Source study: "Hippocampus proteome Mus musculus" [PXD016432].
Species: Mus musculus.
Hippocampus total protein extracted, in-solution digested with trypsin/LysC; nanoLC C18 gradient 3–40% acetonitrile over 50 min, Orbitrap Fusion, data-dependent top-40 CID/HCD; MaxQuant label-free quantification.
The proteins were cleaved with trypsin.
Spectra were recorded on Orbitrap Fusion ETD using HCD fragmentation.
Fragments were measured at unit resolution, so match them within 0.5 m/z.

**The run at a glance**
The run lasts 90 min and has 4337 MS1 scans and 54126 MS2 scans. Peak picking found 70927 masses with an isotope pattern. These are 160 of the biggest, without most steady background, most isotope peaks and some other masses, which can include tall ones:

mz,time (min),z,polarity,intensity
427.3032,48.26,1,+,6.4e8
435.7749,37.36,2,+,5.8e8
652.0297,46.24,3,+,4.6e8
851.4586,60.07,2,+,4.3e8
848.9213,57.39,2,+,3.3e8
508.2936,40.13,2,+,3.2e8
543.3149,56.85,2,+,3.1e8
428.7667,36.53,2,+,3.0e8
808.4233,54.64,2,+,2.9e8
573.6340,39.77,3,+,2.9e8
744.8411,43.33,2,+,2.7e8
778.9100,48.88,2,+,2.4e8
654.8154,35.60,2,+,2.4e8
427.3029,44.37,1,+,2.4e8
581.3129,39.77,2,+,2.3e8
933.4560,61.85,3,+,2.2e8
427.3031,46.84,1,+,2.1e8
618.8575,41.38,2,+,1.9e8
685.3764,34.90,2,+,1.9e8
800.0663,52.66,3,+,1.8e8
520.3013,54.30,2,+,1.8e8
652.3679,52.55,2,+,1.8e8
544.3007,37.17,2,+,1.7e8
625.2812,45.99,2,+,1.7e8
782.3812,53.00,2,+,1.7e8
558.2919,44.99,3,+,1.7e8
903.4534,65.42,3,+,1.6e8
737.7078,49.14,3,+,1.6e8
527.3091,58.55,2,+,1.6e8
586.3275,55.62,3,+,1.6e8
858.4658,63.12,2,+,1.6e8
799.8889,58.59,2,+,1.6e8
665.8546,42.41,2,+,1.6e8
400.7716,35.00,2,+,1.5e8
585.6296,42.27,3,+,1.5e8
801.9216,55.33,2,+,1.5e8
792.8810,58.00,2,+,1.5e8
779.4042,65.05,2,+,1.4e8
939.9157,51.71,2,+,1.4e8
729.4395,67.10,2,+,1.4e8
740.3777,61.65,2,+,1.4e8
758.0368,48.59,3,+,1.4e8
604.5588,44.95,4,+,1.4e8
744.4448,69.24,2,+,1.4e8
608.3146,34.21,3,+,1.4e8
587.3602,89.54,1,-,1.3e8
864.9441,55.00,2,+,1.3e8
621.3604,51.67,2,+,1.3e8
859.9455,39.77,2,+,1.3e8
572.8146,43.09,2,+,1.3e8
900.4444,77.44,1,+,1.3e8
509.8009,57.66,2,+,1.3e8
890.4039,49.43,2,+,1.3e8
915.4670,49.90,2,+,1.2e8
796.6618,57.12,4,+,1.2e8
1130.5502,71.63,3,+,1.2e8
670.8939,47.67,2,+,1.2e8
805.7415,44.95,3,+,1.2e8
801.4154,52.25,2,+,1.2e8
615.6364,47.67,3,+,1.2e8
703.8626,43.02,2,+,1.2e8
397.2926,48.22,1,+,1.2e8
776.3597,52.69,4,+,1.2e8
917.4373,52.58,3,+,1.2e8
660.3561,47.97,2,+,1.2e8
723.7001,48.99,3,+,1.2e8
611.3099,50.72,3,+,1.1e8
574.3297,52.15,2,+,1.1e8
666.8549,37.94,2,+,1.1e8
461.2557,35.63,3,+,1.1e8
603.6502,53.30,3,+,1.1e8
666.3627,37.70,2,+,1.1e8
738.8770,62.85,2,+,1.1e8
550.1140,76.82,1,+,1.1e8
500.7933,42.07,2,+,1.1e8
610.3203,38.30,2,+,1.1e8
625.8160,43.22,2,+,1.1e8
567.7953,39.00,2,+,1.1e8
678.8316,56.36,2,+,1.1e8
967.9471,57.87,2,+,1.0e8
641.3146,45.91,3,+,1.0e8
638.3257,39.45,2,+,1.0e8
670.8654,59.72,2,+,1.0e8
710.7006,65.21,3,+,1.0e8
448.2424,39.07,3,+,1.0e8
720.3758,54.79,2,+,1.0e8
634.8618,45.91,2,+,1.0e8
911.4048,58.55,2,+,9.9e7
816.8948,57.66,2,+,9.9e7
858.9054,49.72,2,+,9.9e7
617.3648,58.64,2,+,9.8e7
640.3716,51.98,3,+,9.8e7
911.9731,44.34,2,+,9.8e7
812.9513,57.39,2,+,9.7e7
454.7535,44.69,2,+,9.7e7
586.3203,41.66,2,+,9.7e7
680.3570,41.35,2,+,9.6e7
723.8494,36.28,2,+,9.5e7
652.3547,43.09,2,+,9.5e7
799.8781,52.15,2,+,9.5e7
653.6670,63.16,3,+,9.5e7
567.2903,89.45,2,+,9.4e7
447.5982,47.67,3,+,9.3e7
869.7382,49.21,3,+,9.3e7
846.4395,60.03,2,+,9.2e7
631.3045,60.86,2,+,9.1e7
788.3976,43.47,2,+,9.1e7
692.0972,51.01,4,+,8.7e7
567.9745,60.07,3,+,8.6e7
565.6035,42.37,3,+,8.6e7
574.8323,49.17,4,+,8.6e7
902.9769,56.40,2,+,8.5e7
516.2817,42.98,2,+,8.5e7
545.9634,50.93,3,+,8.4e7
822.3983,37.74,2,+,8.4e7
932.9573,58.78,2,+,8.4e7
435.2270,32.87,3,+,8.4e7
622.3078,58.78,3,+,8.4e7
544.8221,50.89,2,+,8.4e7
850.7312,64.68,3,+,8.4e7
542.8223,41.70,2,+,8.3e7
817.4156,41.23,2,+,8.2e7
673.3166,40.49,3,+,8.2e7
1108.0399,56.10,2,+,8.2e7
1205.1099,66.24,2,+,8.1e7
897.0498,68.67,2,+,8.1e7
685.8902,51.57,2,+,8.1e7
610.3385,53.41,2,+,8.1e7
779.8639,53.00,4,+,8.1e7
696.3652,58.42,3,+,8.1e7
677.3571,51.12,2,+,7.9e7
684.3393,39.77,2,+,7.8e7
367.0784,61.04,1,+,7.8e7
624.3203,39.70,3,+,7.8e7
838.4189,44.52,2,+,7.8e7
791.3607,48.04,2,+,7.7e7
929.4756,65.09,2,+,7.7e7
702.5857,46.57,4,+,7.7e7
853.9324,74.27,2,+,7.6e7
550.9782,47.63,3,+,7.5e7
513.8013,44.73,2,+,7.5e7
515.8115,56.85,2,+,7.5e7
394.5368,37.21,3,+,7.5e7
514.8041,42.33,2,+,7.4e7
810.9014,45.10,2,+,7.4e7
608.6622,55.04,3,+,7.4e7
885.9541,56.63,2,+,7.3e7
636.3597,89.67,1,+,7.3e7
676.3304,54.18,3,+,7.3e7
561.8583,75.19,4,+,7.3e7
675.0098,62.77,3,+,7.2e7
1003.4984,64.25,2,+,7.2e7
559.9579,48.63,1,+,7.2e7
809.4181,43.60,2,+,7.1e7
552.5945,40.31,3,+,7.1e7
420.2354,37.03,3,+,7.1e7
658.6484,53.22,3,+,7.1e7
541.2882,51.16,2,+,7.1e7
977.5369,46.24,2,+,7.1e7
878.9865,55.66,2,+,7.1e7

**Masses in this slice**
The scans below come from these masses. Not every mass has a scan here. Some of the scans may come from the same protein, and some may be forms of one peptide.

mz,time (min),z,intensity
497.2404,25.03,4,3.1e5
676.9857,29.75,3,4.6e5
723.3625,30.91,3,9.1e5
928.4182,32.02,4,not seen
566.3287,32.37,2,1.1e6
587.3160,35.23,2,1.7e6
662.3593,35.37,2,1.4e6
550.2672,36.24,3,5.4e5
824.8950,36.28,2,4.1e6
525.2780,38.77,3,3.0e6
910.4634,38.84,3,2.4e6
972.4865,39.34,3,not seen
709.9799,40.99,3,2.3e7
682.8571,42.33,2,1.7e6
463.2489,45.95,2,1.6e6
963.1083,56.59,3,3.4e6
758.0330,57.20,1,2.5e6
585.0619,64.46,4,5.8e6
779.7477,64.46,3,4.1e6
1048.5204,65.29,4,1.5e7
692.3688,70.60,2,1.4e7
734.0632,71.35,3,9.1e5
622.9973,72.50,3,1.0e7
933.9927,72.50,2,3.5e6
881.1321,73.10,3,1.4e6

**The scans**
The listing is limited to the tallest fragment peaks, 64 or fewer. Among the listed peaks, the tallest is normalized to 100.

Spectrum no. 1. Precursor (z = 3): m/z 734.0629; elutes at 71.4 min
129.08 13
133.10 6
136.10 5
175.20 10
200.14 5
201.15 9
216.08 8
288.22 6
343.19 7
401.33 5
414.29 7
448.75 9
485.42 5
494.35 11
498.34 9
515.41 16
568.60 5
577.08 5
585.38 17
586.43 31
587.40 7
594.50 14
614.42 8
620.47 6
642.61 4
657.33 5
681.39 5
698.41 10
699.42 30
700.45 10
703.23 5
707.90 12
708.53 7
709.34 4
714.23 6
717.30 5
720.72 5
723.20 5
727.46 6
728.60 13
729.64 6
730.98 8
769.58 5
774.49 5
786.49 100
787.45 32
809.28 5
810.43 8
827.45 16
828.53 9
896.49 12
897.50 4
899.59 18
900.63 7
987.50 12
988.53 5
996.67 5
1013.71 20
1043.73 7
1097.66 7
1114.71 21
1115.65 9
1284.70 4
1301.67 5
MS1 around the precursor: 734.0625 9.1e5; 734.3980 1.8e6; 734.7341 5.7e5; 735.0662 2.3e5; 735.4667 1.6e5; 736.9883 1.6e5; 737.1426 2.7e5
Proposed peptides:
- [+43.0058]-GIKNELEC[+57.0215]VTNISLANIIR	90%
From: Actin-binding protein WASF1 (Wasf1, Q8R5H6)
Labelled peaks: 175.20 is y1 | 201.15 is y3 2+ | 288.22 is y2 | 401.33 is y3 | 414.29 is b7 2+ | 494.35 is b8 2+ | 498.34 is y4-NH3 or y9-H2O 2+ | 515.41 is y4 | 585.38 is b5 | 586.43 is y5 | 587.40 is y5 isotope | 594.50 is b10 2+ | 698.41 is b6 | 699.42 is y6 | 700.45 is y6 isotope | 707.90 is b12 2+ | 769.58 is y7-NH3 | 786.49 is y7 | 787.45 is y7 isotope | 810.43 is b7-NH3 | 827.45 is b7 | 828.53 is b7 isotope | 899.59 is y8 | 987.50 is b8 | 988.53 is b8 isotope | 996.67 is y9-NH3 | 1013.71 is y9 or b18 2+ | 1097.66 is y10-NH3 | 1114.71 is y10 | 1115.65 is y10 isotope | 1301.67 is b11

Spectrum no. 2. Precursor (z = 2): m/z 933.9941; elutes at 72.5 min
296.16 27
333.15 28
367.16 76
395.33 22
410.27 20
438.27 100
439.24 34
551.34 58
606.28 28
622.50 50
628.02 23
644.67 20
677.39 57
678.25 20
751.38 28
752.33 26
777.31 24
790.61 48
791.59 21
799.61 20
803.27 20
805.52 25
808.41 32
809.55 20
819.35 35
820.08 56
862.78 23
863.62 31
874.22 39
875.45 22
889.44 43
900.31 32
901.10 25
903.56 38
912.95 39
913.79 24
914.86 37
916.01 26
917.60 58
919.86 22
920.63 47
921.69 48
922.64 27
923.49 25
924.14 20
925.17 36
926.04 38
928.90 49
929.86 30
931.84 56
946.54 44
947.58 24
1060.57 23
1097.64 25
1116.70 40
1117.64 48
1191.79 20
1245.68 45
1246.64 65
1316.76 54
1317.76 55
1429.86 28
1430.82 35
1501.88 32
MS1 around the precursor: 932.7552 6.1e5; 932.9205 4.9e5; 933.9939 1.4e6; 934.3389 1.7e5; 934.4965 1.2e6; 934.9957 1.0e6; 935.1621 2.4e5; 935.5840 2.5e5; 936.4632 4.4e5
Proposed peptides:
- [+43.0058]-VSHALAEGLGVIAC[+57.0215]IGEK	90%
From: Triosephosphate isomerase (Tpi1, P17751)
Labelled peaks: 333.15 is y3 | 367.16 is b3 | 410.27 is a4 | 438.27 is b4 | 439.24 is b4 isotope | 551.34 is b5 | 606.28 is y5 | 622.50 is b6 | 677.39 is y6 | 678.25 is y6 isotope | 751.38 is b7 | 790.61 is y7 | 791.59 is y7 isotope | 808.41 is b8 | 809.55 is b8 isotope | 889.44 is y8 | 903.56 is b9-H2O | 925.17 is parent-H2O 2+ | 946.54 is y9 | 947.58 is y9 isotope | 1116.70 is y11 | 1245.68 is y12 | 1316.76 is y13 | 1317.76 is y13 isotope | 1429.86 is y14

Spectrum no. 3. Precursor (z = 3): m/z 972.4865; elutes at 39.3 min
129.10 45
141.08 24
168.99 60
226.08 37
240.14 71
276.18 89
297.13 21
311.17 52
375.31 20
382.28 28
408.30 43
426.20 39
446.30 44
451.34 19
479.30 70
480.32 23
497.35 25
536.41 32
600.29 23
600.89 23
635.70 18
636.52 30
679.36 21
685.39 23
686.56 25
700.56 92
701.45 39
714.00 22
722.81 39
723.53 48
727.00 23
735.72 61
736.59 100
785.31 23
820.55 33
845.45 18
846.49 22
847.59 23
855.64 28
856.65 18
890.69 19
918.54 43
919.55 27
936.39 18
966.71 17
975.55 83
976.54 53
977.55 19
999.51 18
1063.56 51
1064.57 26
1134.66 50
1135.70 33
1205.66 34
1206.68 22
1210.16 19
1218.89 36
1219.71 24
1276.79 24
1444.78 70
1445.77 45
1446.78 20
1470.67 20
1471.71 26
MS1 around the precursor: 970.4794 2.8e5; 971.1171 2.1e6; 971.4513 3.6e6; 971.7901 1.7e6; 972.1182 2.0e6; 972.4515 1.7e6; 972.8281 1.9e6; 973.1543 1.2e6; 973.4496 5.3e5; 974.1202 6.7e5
Proposed peptides:
- APAPAAPAAAEPQAE[+57.0215]APAAAASSEQSVAVKE	15%
- APAPAAPAAAE[+57.0215]PQAEAPAAAASSEQSVAVKE	15%
From: Brain acid soluble protein 1 (Basp1, Q91XV3), if the peptide is right
Labelled peaks (first sequence): 141.08 is a2 | 240.14 is b3 | 276.18 is y2 | 375.31 is y3 | 408.30 is b5 | 446.30 is y4 | 451.34 is a6 | 479.30 is b6 | 480.32 is b6 isotope | 714.00 is y15-H2O 2+ | 722.81 is y15 2+ | 736.59 is b16 2+ | 785.31 is b17 2+ | 820.55 is b18 2+ | 918.54 is b11 | 919.55 is b11 isotope | 966.71 is parent-H2O 3+ | 976.54 is y9 | 977.55 is y9 isotope | 999.51 is y20 2+ | 1063.56 is y10 | 1064.57 is y10 isotope | 1134.66 is y11 | 1135.70 is y11 isotope | 1205.66 is y12 | 1206.68 is y12 isotope | 1210.16 is y25-H2O 2+ | 1218.89 is y25 2+ | 1276.79 is y13 | 1444.78 is y15 | 1445.77 is y15 isotope | 1471.71 is b16

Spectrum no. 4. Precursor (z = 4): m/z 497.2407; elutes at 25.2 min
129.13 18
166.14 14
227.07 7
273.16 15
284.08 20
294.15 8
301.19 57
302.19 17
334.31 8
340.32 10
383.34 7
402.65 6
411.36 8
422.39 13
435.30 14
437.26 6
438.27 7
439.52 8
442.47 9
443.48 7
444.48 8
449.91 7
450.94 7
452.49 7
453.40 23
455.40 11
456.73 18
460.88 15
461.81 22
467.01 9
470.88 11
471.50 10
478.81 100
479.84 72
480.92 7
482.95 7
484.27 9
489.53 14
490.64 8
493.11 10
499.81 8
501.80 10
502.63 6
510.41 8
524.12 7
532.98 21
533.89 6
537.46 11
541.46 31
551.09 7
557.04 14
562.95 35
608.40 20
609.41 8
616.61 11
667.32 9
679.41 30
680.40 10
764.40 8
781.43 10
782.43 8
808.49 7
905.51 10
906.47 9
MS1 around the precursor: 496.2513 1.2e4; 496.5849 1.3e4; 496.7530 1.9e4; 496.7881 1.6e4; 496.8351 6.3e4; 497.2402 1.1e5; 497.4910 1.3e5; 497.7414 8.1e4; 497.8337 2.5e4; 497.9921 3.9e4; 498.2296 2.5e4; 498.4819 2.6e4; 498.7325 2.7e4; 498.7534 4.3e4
Proposed peptides:
- YHPDKNPDNPEAADKFK	99%
From: DnaJ homolog subfamily C member 5 (Dnajc5, P60904)
Labelled peaks: 129.13 is y1-H2O | 273.16 is a2 | 294.15 is y2 | 301.19 is b2 | 340.32 is y6 2+ | 411.36 is y11 3+ | 422.39 is y3 | 453.40 is y8 2+ | 484.27 is b8 2+ or b13 3+ | 493.11 is parent-H2O 4+ | 510.41 is y9 2+ | 537.46 is y4 | 541.46 is b9 2+ | 562.95 is y15 3+ | 608.40 is y5 | 609.41 is y5 isotope | 616.61 is y11 2+ | 679.41 is y6 | 680.40 is y6 isotope | 808.49 is y7 | 905.51 is y8

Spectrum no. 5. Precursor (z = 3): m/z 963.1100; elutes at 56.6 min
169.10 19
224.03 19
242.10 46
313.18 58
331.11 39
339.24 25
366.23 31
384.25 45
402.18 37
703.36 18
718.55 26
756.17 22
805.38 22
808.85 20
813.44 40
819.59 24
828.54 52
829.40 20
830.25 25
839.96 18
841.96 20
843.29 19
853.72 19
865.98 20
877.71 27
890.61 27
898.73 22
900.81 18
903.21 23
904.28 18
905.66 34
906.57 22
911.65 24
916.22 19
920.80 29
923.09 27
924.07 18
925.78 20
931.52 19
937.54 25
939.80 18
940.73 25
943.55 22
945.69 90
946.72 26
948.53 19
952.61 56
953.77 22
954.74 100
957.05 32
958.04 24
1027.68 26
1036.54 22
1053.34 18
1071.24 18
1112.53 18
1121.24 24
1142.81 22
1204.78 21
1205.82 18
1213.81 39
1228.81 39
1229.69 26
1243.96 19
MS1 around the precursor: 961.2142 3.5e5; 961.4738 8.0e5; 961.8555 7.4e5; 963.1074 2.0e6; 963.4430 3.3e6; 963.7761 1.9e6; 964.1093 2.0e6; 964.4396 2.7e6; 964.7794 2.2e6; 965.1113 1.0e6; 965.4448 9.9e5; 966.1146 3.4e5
Proposed peptides: unidentified

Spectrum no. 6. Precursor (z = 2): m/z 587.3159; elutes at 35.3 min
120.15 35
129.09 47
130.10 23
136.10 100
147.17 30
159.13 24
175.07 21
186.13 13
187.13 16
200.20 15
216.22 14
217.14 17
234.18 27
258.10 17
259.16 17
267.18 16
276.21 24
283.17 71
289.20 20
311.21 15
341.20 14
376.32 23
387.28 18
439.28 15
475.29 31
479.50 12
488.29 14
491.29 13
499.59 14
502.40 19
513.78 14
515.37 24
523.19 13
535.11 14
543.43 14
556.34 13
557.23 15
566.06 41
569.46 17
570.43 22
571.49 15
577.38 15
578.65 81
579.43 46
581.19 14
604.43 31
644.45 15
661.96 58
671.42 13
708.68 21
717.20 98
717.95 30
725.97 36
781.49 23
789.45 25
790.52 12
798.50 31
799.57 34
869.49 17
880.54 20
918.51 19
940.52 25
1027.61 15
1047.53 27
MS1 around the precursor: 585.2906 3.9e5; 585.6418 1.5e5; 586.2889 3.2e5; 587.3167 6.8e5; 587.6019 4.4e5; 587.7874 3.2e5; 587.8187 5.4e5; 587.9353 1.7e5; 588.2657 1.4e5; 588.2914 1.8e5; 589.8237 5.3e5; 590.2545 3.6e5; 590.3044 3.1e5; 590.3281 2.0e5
Proposed peptides:
- [+43.0058]-RLQELDAASK	65%
From: Clathrin light chain B (Cltb, Q6IRU5), if the peptide is right
Labelled peaks: 129.09 is y1-H2O | 147.17 is y1 | 200.20 is b1 | 216.22 is y2-H2O | 217.14 is y2-NH3 | 234.18 is y2 | 376.32 is y4 | 491.29 is y5 | 570.43 is b4 | 578.65 is parent-H2O 2+ | 604.43 is y6 | 781.49 is b6-NH3 | 798.50 is b6 | 869.49 is b7 | 940.52 is b8 | 1027.61 is b9

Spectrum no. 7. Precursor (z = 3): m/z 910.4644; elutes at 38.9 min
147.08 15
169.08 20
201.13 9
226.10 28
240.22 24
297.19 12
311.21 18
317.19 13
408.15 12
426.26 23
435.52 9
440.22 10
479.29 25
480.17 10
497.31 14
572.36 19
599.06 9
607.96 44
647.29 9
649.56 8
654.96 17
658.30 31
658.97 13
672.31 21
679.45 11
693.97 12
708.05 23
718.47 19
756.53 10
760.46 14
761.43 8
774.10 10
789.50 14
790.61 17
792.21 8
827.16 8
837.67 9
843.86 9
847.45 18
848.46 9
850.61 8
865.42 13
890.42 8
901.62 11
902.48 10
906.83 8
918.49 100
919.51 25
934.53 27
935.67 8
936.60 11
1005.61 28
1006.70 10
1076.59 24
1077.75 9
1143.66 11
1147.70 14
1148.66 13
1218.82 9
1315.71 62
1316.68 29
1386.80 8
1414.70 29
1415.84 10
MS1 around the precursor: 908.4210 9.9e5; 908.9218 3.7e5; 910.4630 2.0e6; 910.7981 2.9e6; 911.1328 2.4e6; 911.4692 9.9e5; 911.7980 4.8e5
Proposed peptides:
- APAPAAPAAAEPQAEAPAAAASSEQSVAVK	98%
From: Brain acid soluble protein 1 (Basp1, Q91XV3)
Labelled peaks: 147.08 is y1 | 169.08 is b2 | 240.22 is b3 | 317.19 is y3 | 408.15 is b5 | 479.29 is b6 | 480.17 is b6 isotope | 607.96 is b14 2+ | 647.29 is b8 | 649.56 is y14-H2O 2+ | 658.30 is y14 2+ | 672.31 is b15 2+ | 693.97 is y15 2+ | 708.05 is b16 2+ | 718.47 is b9 | 756.53 is b17 2+ | 760.46 is y7 | 789.50 is b10 | 792.21 is b18 2+ | 847.45 is y8 | 848.46 is y8 isotope | 906.83 is y19 2+ | 918.49 is b11 | 919.51 is b11 isotope | 934.53 is y9 | 935.67 is y9 isotope | 1005.61 is y10 | 1076.59 is y11 | 1143.66 is b13 | 1147.70 is y12 | 1315.71 is y14 | 1316.68 is y14 isotope | 1386.80 is y15 | 1414.70 is b16 | 1415.84 is b16 isotope

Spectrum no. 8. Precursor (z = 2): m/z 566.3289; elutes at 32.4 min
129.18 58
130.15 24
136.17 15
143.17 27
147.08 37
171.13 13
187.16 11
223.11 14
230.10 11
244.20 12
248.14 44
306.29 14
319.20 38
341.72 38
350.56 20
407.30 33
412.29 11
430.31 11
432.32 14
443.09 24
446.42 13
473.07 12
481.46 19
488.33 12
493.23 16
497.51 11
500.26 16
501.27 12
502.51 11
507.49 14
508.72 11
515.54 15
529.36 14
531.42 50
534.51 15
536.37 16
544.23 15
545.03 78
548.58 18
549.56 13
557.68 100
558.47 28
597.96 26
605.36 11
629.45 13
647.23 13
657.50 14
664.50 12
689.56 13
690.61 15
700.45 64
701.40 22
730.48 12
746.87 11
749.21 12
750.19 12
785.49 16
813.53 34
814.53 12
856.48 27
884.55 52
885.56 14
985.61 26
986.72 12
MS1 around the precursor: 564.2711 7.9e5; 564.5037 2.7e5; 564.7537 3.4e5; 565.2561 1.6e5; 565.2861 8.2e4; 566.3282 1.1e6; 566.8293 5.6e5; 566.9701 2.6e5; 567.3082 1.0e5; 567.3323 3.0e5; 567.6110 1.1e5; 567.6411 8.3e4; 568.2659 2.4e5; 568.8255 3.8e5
Proposed peptides:
- [+43.0058]-RTAAVSAIATK	25%
From: Ketimine reductase mu-crystallin (Crym, O54983), if the peptide is right
Labelled peaks: 129.18 is y1-H2O | 147.08 is y1 | 248.14 is y2 | 319.20 is y3 | 407.30 is b8 2+ or y9-H2O 2+ | 432.32 is y4 | 557.68 is parent-H2O 2+ | 629.45 is b6 | 689.56 is y7 | 700.45 is b7 | 701.40 is b7 isotope | 813.53 is b8 | 884.55 is b9 | 885.56 is b9 isotope | 985.61 is b10 | 986.72 is b10 isotope

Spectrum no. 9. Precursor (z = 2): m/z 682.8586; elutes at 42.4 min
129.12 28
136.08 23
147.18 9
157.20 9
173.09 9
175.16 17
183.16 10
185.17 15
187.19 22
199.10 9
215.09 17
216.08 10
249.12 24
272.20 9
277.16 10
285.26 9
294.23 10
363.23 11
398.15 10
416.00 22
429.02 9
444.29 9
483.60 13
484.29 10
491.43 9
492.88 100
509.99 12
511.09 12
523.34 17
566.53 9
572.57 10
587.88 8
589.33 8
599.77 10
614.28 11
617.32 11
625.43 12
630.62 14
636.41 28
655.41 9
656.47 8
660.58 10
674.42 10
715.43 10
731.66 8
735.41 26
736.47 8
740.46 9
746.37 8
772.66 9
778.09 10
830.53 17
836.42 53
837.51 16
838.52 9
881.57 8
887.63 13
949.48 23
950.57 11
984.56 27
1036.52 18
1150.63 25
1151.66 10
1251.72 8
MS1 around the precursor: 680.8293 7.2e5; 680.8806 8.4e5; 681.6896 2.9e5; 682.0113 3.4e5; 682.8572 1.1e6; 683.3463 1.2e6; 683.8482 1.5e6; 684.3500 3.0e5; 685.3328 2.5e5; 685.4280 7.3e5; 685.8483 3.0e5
Proposed peptides:
- ITNSLTVLC[+57.0215]SEK	99%
From: Eukaryotic translation initiation factor 3 subunit J-A (Eif3j1, Q3UGC7) (or a close relative)
Labelled peaks: 129.12 is y1-H2O | 147.18 is y1 | 187.19 is a2 | 215.09 is b2 | 363.23 is y3 | 398.15 is b4-H2O | 523.34 is y4 | 636.41 is y5 | 735.41 is y6 | 736.47 is y6 isotope | 836.42 is y7 | 837.51 is y7 isotope | 949.48 is y8 | 950.57 is y8 isotope | 984.56 is b9-H2O | 1036.52 is y9 | 1150.63 is y10 | 1151.66 is y10 isotope | 1251.72 is y11

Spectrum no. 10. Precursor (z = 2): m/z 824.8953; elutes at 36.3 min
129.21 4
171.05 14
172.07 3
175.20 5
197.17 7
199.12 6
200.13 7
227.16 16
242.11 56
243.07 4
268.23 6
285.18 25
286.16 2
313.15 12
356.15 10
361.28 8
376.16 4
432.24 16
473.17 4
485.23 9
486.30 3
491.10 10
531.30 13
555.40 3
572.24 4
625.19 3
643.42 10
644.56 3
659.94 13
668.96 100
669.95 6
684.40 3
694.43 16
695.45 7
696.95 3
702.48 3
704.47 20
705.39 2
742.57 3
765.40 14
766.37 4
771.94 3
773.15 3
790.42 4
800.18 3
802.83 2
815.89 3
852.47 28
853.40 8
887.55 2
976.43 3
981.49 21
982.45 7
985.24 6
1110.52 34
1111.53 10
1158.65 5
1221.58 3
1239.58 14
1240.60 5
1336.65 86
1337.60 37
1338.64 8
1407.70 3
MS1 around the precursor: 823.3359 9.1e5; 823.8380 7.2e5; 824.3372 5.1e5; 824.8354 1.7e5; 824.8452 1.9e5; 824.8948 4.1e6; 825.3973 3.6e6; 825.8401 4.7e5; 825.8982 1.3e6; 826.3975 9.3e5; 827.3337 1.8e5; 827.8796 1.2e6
Proposed peptides:
- LGAAPEEESAYVAGER	99%
From: NSFL1 cofactor p47 (Nsfl1c, Q9CZ44)
Labelled peaks: 171.05 is b2 | 175.20 is y1 | 242.11 is b3 | 285.18 is a4 | 313.15 is b4 | 361.28 is y3 | 432.24 is y4 | 491.10 is y9 2+ | 531.30 is y5 | 659.94 is y12-H2O 2+ | 668.96 is y12 2+ | 694.43 is y6 | 695.45 is y6 isotope | 704.47 is y13 2+ | 765.40 is y7 | 766.37 is y7 isotope | 815.89 is parent-H2O 2+ | 852.47 is y8 | 853.40 is y8 isotope | 981.49 is y9 | 982.45 is y9 isotope | 1110.52 is y10 | 1111.53 is y10 isotope | 1221.58 is y11-H2O | 1239.58 is y11 | 1240.60 is y11 isotope | 1336.65 is y12 | 1337.60 is y12 isotope | 1407.70 is y13

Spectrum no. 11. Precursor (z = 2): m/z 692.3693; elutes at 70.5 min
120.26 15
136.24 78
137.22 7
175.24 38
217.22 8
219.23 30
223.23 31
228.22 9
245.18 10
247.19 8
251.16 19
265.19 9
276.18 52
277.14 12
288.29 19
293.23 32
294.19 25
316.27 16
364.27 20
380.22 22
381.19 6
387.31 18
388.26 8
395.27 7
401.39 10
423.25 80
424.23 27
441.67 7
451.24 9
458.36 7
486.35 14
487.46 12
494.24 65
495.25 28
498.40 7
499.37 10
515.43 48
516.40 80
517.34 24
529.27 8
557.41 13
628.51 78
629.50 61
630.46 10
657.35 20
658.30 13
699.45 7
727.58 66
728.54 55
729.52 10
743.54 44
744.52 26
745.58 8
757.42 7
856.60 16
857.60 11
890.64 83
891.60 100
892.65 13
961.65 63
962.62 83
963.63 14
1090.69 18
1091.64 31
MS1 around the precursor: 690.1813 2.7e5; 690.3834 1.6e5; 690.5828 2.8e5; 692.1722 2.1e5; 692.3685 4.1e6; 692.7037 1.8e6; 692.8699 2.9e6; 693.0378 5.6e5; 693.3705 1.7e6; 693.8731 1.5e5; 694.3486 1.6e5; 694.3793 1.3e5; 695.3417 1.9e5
Proposed peptides:
- [+43.0058]-SYEAYVLNIIR	90%
From: Sodium/potassium-transporting ATPase subunit beta-1 (Atp1b1, P14094)
Labelled peaks: 136.24 is Y immonium | 175.24 is y1 | 276.18 is b2-H2O | 288.29 is y2 | 294.19 is b2 | 364.27 is y6 2+ | 395.27 is a3 | 401.39 is y3 | 423.25 is b3 | 424.23 is b3 isotope | 494.24 is b4 | 495.25 is b4 isotope | 498.40 is y4-NH3 | 515.43 is y4 | 628.51 is y5 | 657.35 is b5 | 727.58 is y6 | 890.64 is y7 | 961.65 is y8 | 1090.69 is y9

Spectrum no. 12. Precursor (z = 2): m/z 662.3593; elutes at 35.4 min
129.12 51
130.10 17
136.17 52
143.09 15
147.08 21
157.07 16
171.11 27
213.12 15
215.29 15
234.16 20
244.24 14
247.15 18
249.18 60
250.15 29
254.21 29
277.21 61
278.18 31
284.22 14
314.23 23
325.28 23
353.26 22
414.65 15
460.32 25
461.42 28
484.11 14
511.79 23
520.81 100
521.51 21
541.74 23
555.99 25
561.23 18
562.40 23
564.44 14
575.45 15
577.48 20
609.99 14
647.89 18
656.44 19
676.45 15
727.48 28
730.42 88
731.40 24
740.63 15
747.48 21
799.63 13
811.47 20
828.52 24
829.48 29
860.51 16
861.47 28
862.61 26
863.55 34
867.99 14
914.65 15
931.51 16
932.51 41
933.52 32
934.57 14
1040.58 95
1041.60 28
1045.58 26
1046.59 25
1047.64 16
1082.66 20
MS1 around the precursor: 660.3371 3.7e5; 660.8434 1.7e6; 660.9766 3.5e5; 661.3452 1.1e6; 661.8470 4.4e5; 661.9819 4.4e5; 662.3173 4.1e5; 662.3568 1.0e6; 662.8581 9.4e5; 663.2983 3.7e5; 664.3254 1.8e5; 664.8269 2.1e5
Proposed peptides:
- AVAPGVVPAPC[+57.0215]ASK	90%
From: Copine-7 (Cpne7, Q0VE82)
Labelled peaks: 129.12 is y1-H2O | 143.09 is a2 | 147.08 is y1 | 171.11 is b2 | 234.16 is y2 | 562.40 is y5 | 577.48 is y12 2+ | 730.42 is y7 | 731.40 is y7 isotope | 811.47 is y8-H2O | 829.48 is y8 | 1082.66 is y11

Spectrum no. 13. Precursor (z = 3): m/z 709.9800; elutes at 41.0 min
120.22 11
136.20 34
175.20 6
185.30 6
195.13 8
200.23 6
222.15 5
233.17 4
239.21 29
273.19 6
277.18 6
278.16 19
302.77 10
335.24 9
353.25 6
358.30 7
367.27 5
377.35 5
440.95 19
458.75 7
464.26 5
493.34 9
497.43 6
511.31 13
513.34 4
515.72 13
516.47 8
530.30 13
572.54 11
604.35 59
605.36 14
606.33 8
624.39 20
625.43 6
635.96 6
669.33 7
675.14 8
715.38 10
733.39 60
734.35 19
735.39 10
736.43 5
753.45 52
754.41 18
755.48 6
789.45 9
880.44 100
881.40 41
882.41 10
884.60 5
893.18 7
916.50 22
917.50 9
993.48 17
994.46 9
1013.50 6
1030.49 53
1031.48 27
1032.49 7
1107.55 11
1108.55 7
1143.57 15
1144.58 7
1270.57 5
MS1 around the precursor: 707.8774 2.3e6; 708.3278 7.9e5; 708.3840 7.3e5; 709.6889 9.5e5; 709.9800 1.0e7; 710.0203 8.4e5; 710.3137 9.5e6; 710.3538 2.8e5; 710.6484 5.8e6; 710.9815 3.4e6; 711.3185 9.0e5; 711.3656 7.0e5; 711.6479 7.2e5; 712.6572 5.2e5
Proposed peptides:
- THNSALEYNIFEGM[+57.0215]EC[+57.0215]R	60%
- THNSALEYNIFE[+57.0215]GMEC[+57.0215]R	10%
From: Dihydropyrimidinase-related protein 2 (Dpysl2, O08553), if the peptide is right
Labelled peaks (first sequence): 136.20 is Y immonium | 175.20 is y1 | 239.21 is b2 | 335.24 is y2 | 353.25 is b3 | 377.35 is b7 2+ | 458.75 is b8 2+ | 464.26 is y3 | 493.34 is b5-H2O or y7 2+ | 511.31 is b5 | 515.72 is b9 2+ | 572.54 is b10 2+ | 624.39 is b6 | 625.43 is b6 isotope | 753.45 is b7 | 754.41 is b7 isotope | 916.50 is b8 | 917.50 is b8 isotope | 1013.50 is b9-NH3 | 1030.49 is b9 | 1031.48 is b9 isotope | 1143.57 is b10 | 1144.58 is b10 isotope

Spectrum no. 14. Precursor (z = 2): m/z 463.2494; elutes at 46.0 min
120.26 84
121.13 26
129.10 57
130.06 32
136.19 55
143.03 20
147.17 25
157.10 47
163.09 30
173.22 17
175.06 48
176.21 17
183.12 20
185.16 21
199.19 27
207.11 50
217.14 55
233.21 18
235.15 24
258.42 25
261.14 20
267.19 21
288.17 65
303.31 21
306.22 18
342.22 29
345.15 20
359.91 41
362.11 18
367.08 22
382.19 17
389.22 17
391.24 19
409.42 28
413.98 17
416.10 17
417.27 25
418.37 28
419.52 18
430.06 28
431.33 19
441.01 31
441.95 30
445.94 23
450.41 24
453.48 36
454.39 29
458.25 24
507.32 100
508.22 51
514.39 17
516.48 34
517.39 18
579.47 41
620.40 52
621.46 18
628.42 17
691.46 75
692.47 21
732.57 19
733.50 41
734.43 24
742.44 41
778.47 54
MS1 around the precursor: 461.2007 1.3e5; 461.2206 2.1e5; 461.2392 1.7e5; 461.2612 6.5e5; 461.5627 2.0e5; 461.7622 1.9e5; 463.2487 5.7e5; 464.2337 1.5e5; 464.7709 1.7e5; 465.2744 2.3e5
Proposed peptides:
- FSALGFGAR	99%
From: Copine-7 (Cpne7, Q0VE82)
Labelled peaks: 157.10 is y1-H2O | 175.06 is y1 | 207.11 is a2 | 217.14 is b2-H2O | 235.15 is b2 | 288.17 is b3-H2O | 303.31 is y3 | 306.22 is b3 | 450.41 is y4 | 458.25 is b5-H2O | 507.32 is y5 | 620.40 is y6 | 621.46 is y6 isotope | 691.46 is y7 | 692.47 is y7 isotope | 778.47 is y8

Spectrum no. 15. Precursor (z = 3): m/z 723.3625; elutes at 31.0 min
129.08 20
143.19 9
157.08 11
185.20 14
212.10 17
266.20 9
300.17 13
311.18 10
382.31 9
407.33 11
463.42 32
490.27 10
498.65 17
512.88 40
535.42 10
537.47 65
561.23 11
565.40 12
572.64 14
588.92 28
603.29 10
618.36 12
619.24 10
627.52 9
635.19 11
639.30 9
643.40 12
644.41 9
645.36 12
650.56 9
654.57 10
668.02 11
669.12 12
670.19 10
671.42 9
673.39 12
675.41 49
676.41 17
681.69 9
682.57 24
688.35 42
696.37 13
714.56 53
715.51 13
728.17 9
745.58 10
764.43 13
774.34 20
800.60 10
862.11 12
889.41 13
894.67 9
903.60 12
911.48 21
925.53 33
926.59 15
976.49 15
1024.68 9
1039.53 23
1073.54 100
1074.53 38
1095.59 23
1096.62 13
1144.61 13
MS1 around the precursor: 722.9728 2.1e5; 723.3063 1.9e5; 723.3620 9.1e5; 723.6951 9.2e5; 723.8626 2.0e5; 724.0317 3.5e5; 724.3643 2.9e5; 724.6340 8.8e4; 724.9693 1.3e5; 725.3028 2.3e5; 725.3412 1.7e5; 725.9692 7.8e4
Proposed peptides:
- [+57.0215]-IKTDGAAPNVAPSDVGGGGGTNR	60%
From: Contactin-1 (Cntn1, P12960), if the peptide is right
Labelled peaks: 143.19 is a1 | 382.31 is b3-H2O | 463.42 is b9 2+ | 512.88 is b10 2+ | 537.47 is y12 2+ | 561.23 is y6 | 618.36 is y7 | 643.40 is b6 | 675.41 is y8 | 676.41 is y8 isotope | 696.37 is b7-H2O | 714.56 is b7 | 715.51 is b7 isotope | 728.17 is y16 2+ | 774.34 is y9 | 889.41 is y10 | 925.53 is b9 | 926.59 is b9 isotope | 976.49 is y11 | 1024.68 is b10 | 1073.54 is y12 | 1074.53 is y12 isotope | 1095.59 is b11 | 1096.62 is b11 isotope | 1144.61 is y13

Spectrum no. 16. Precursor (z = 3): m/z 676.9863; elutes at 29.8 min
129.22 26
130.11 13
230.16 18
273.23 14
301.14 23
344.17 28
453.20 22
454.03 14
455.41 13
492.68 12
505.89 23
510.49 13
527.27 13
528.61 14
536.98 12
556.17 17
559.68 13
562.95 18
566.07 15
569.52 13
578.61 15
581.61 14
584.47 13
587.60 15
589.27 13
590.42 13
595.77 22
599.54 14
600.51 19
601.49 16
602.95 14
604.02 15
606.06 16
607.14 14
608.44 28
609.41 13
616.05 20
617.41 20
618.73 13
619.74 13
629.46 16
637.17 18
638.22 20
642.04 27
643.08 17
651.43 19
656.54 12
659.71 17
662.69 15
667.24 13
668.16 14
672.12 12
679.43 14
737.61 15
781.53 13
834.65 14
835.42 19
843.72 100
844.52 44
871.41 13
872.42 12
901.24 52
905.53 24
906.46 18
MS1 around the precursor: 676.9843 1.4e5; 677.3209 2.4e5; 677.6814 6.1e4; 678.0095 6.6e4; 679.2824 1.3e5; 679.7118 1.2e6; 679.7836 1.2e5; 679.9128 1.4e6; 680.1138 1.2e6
Relative to scan 4, this peptide measures about 43.00 Da heavier. The peaks in common include scan 4's y5, y6, y8, y8 2+ and y9 2+. Shifted by that mass: scan 4's b2 to 344.17.
Proposed peptides:
- [+43.0058]-YHPDKNPDNPEAADKFK	85%
From: DnaJ homolog subfamily C member 5 (Dnajc5, P60904)
Labelled peaks: 344.17 is b2 | 453.20 is y8 2+ | 505.89 is b8 2+ | 510.49 is y9 2+ | 556.17 is b4 | 562.95 is b9 2+ or y15 3+ | 608.44 is y5 | 609.41 is y5 isotope | 679.43 is y6 | 737.61 is y13 2+ | 843.72 is y15 2+ | 905.53 is y8

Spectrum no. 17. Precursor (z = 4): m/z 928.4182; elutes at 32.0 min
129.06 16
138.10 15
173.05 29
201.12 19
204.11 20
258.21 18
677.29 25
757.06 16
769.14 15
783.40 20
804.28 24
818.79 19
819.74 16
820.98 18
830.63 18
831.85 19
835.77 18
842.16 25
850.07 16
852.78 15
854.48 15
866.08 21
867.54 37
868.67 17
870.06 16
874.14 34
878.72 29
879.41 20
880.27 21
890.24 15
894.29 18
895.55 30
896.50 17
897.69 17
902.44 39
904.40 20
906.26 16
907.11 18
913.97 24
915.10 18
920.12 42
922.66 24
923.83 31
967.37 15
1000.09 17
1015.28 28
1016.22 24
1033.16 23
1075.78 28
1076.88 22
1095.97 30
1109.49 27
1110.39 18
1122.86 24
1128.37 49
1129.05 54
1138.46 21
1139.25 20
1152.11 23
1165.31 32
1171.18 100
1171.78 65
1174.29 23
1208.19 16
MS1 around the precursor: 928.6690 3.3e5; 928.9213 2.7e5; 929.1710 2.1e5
Proposed peptides:
- AEGAGTEEEGT[+79.9663]PKESEPQAAADATEVKESTEEKPK	40%
- AEGAGT[+79.9663]EEEGTPKESEPQAAADATEVKESTEEKPK	10%
- AEGAGTEEEGTPKES[+79.9663]EPQAAADATEVKESTEEKPK	5%
From: Brain acid soluble protein 1 (Basp1, Q91XV3), if the peptide is right
Labelled peaks (first sequence): 173.05 is a2 | 201.12 is b2 | 874.14 is b9 | 890.24 is b17 2+ | 902.44 is y17 2+ | 923.83 is parent-H2O 4+ | 1015.28 is y19 2+ | 1109.49 is b22-H2O 2+ or y30 3+ | 1122.86 is y21 2+ | 1128.37 is y31 3+ | 1171.18 is y33 3+ | 1174.29 is y10

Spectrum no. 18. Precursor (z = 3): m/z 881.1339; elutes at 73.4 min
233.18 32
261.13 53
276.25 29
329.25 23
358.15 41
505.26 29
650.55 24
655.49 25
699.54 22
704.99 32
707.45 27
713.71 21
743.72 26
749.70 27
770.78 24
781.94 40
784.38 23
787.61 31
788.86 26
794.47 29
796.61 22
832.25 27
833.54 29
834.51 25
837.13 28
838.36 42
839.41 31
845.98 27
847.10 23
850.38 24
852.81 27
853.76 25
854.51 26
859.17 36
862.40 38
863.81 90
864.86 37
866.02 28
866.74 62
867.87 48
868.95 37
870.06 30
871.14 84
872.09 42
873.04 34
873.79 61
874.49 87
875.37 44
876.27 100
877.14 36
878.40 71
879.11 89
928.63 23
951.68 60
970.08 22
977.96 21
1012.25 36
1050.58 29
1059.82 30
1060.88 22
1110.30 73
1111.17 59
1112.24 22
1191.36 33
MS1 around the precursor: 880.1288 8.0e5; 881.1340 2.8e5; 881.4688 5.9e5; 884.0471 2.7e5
Proposed peptides:
- LFIVDARPAMAATSFVLMTTFPNK	90%
From: NSFL1 cofactor p47 (Nsfl1c, Q9CZ44)
Labelled peaks: 233.18 is a2 | 261.13 is y2 or b2 | 358.15 is y3 | 505.26 is y4 | 707.45 is y6 | 794.47 is y22 3+ | 796.61 is b15 2+ | 837.13 is b16-H2O 2+ | 838.36 is y7 | 845.98 is b16 2+ | 951.68 is y8 | 1050.58 is y9 | 1191.36 is y22 2+ or b22 2+

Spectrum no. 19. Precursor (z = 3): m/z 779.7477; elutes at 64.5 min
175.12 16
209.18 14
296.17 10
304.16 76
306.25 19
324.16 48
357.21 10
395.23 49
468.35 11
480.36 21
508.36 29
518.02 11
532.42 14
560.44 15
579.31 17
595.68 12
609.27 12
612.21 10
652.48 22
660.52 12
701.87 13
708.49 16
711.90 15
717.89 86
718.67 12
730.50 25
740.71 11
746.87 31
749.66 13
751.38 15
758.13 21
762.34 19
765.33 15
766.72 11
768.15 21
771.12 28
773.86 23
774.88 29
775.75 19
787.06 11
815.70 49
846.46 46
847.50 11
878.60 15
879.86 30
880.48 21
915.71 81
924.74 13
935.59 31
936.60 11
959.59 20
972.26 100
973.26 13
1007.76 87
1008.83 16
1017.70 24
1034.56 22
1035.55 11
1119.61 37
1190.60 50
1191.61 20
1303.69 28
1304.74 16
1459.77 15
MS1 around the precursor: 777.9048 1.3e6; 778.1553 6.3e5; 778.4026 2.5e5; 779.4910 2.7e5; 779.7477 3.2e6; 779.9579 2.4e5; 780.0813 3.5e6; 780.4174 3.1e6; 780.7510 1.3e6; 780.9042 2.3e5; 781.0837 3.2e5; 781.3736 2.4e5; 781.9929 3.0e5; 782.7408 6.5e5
Proposed peptides:
- VSHALAEGLGVIAC[+57.0215]IGEKLDER	99%
From: Triosephosphate isomerase (Tpi1, P17751)
Labelled peaks: 175.12 is y1 | 296.17 is a3 | 304.16 is y2 | 306.25 is b3-H2O | 324.16 is b3 | 395.23 is b4 | 468.35 is b10 2+ or y12 3+ | 480.36 is a5 or y8 2+ | 508.36 is b5 | 518.02 is b11 2+ | 532.42 is y4 | 560.44 is y9 2+ | 579.31 is b6 | 652.48 is y11 2+ | 660.52 is y5 | 701.87 is y12 2+ | 708.49 is b7 | 717.89 is y20 3+ | 730.50 is y13 2+ | 746.87 is b15 2+ or y21 3+ | 765.33 is b8 | 773.86 is parent-H2O 3+ | 774.88 is b16 2+ | 787.06 is y14 2+ | 815.70 is y15 2+ | 846.46 is y7 | 847.50 is y7 isotope | 878.60 is b9 | 879.86 is y16 2+ | 915.71 is y17 2+ | 935.59 is b10 | 936.60 is b10 isotope | 959.59 is y8 | 972.26 is y18 2+ | 1007.76 is y19 2+ | 1017.70 is b20 2+ | 1034.56 is b11 | 1035.55 is b11 isotope | 1119.61 is y9 | 1190.60 is y10 | 1191.61 is y10 isotope | 1303.69 is y11 | 1304.74 is y11 isotope | 1459.77 is y13

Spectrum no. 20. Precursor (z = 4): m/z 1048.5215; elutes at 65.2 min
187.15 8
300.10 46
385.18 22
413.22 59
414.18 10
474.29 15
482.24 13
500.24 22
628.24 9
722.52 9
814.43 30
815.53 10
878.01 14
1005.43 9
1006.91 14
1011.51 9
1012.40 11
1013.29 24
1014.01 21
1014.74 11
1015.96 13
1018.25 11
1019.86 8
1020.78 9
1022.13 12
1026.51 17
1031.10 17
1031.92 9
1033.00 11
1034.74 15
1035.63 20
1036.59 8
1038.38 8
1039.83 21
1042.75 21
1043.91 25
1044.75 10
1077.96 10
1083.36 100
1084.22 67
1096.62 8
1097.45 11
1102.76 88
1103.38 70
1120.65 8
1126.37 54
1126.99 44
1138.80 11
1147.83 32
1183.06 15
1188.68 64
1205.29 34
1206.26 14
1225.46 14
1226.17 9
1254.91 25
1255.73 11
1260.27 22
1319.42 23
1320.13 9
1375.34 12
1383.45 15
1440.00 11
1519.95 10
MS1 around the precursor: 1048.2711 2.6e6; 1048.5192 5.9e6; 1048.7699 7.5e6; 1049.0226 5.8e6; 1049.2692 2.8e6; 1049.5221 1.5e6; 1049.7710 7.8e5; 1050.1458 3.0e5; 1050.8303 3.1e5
Proposed peptides:
- [+43.0058]-AADISQWAGPLC[+57.0215]LQEVDEPPQHALRVDYAGVTVDELGK	30%
From: Phosphatidylethanolamine-binding protein 1 (Pebp1, P70296), if the peptide is right
Labelled peaks: 187.15 is y2-NH3 | 300.10 is y3-NH3 | 722.52 is y20 3+ | 1034.74 is y19 2+ | 1083.36 is y20 2+ | 1096.62 is y30-H2O 3+ | 1102.76 is y30 3+ | 1126.37 is y31 3+ | 1147.83 is y21 2+ | 1188.68 is y32 3+ | 1205.29 is y22 2+ | 1254.91 is y23 2+ | 1260.27 is y34 3+ | 1319.42 is y24 2+ | 1383.45 is y25 2+ | 1440.00 is y26 2+ | 1519.95 is y27 2+

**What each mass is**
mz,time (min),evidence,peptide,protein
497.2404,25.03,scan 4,YHPDKNPDNPEAADKFK,Dnajc5
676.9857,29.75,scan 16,[+43.0058]-YHPDKNPDNPEAADKFK,Dnajc5
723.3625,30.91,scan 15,[+57.0215]-IKTDGAAPNVAPSDVGGGGGTNR (uncertain),"Cntn1, if the peptide is right"
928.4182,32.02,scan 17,AEGAGTEEEGT[+79.9663]PKESEPQAAADATEVKESTEEKPK (only a guess),"Basp1, if the peptide is right"
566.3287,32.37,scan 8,[+43.0058]-RTAAVSAIATK (only a guess),"Crym, if the peptide is right"
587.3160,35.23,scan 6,[+43.0058]-RLQELDAASK (uncertain),"Cltb, if the peptide is right"
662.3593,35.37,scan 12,AVAPGVVPAPC[+57.0215]ASK,Cpne7
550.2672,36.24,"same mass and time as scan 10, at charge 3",LGAAPEEESAYVAGER,Nsfl1c
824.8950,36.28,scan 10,LGAAPEEESAYVAGER,Nsfl1c
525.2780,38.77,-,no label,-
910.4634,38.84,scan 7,APAPAAPAAAEPQAEAPAAAASSEQSVAVK,Basp1
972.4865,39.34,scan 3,APAPAAPAAAEPQAE[+57.0215]APAAAASSEQSVAVKE (only a guess),"Basp1, if the peptide is right"
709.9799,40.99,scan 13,THNSALEYNIFEGM[+57.0215]EC[+57.0215]R (uncertain),"Dpysl2, if the peptide is right"
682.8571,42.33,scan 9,ITNSLTVLC[+57.0215]SEK,Eif3j1 (or a close relative)
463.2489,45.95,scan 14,FSALGFGAR,Cpne7
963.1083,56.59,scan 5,no label,-
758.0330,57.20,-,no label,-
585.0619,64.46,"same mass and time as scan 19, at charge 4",VSHALAEGLGVIAC[+57.0215]IGEKLDER,Tpi1
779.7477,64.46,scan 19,VSHALAEGLGVIAC[+57.0215]IGEKLDER,Tpi1
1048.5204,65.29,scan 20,[+43.0058]-AADISQWAGPLC[+57.0215]LQEVDEPPQHALRVDYAGVTVDELGK (only a guess),"Pebp1, if the peptide is right"
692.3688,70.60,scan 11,[+43.0058]-SYEAYVLNIIR,Atp1b1
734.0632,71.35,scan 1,[+43.0058]-GIKNELEC[+57.0215]VTNISLANIIR,Wasf1
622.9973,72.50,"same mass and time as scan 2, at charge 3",[+43.0058]-VSHALAEGLGVIAC[+57.0215]IGEK,Tpi1
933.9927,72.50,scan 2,[+43.0058]-VSHALAEGLGVIAC[+57.0215]IGEK,Tpi1
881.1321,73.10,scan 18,LFIVDARPAMAATSFVLMTTFPNK,Nsfl1c

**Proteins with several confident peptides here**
- Scans 2 and 19: 2 peptides of Triosephosphate isomerase (Tpi1, P17751). These scans cover residues 114-135 of its 249 residues.
- Scans 10 and 18: 2 peptides of NSFL1 cofactor p47 (Nsfl1c, Q9CZ44). These scans cover residues 157-172 and 323-346 of its 370 residues.
- Scans 12 and 14: 2 peptides of Copine-7 (Cpne7, Q0VE82). These scans cover residues 8-21 and 357-365 of its 557 residues.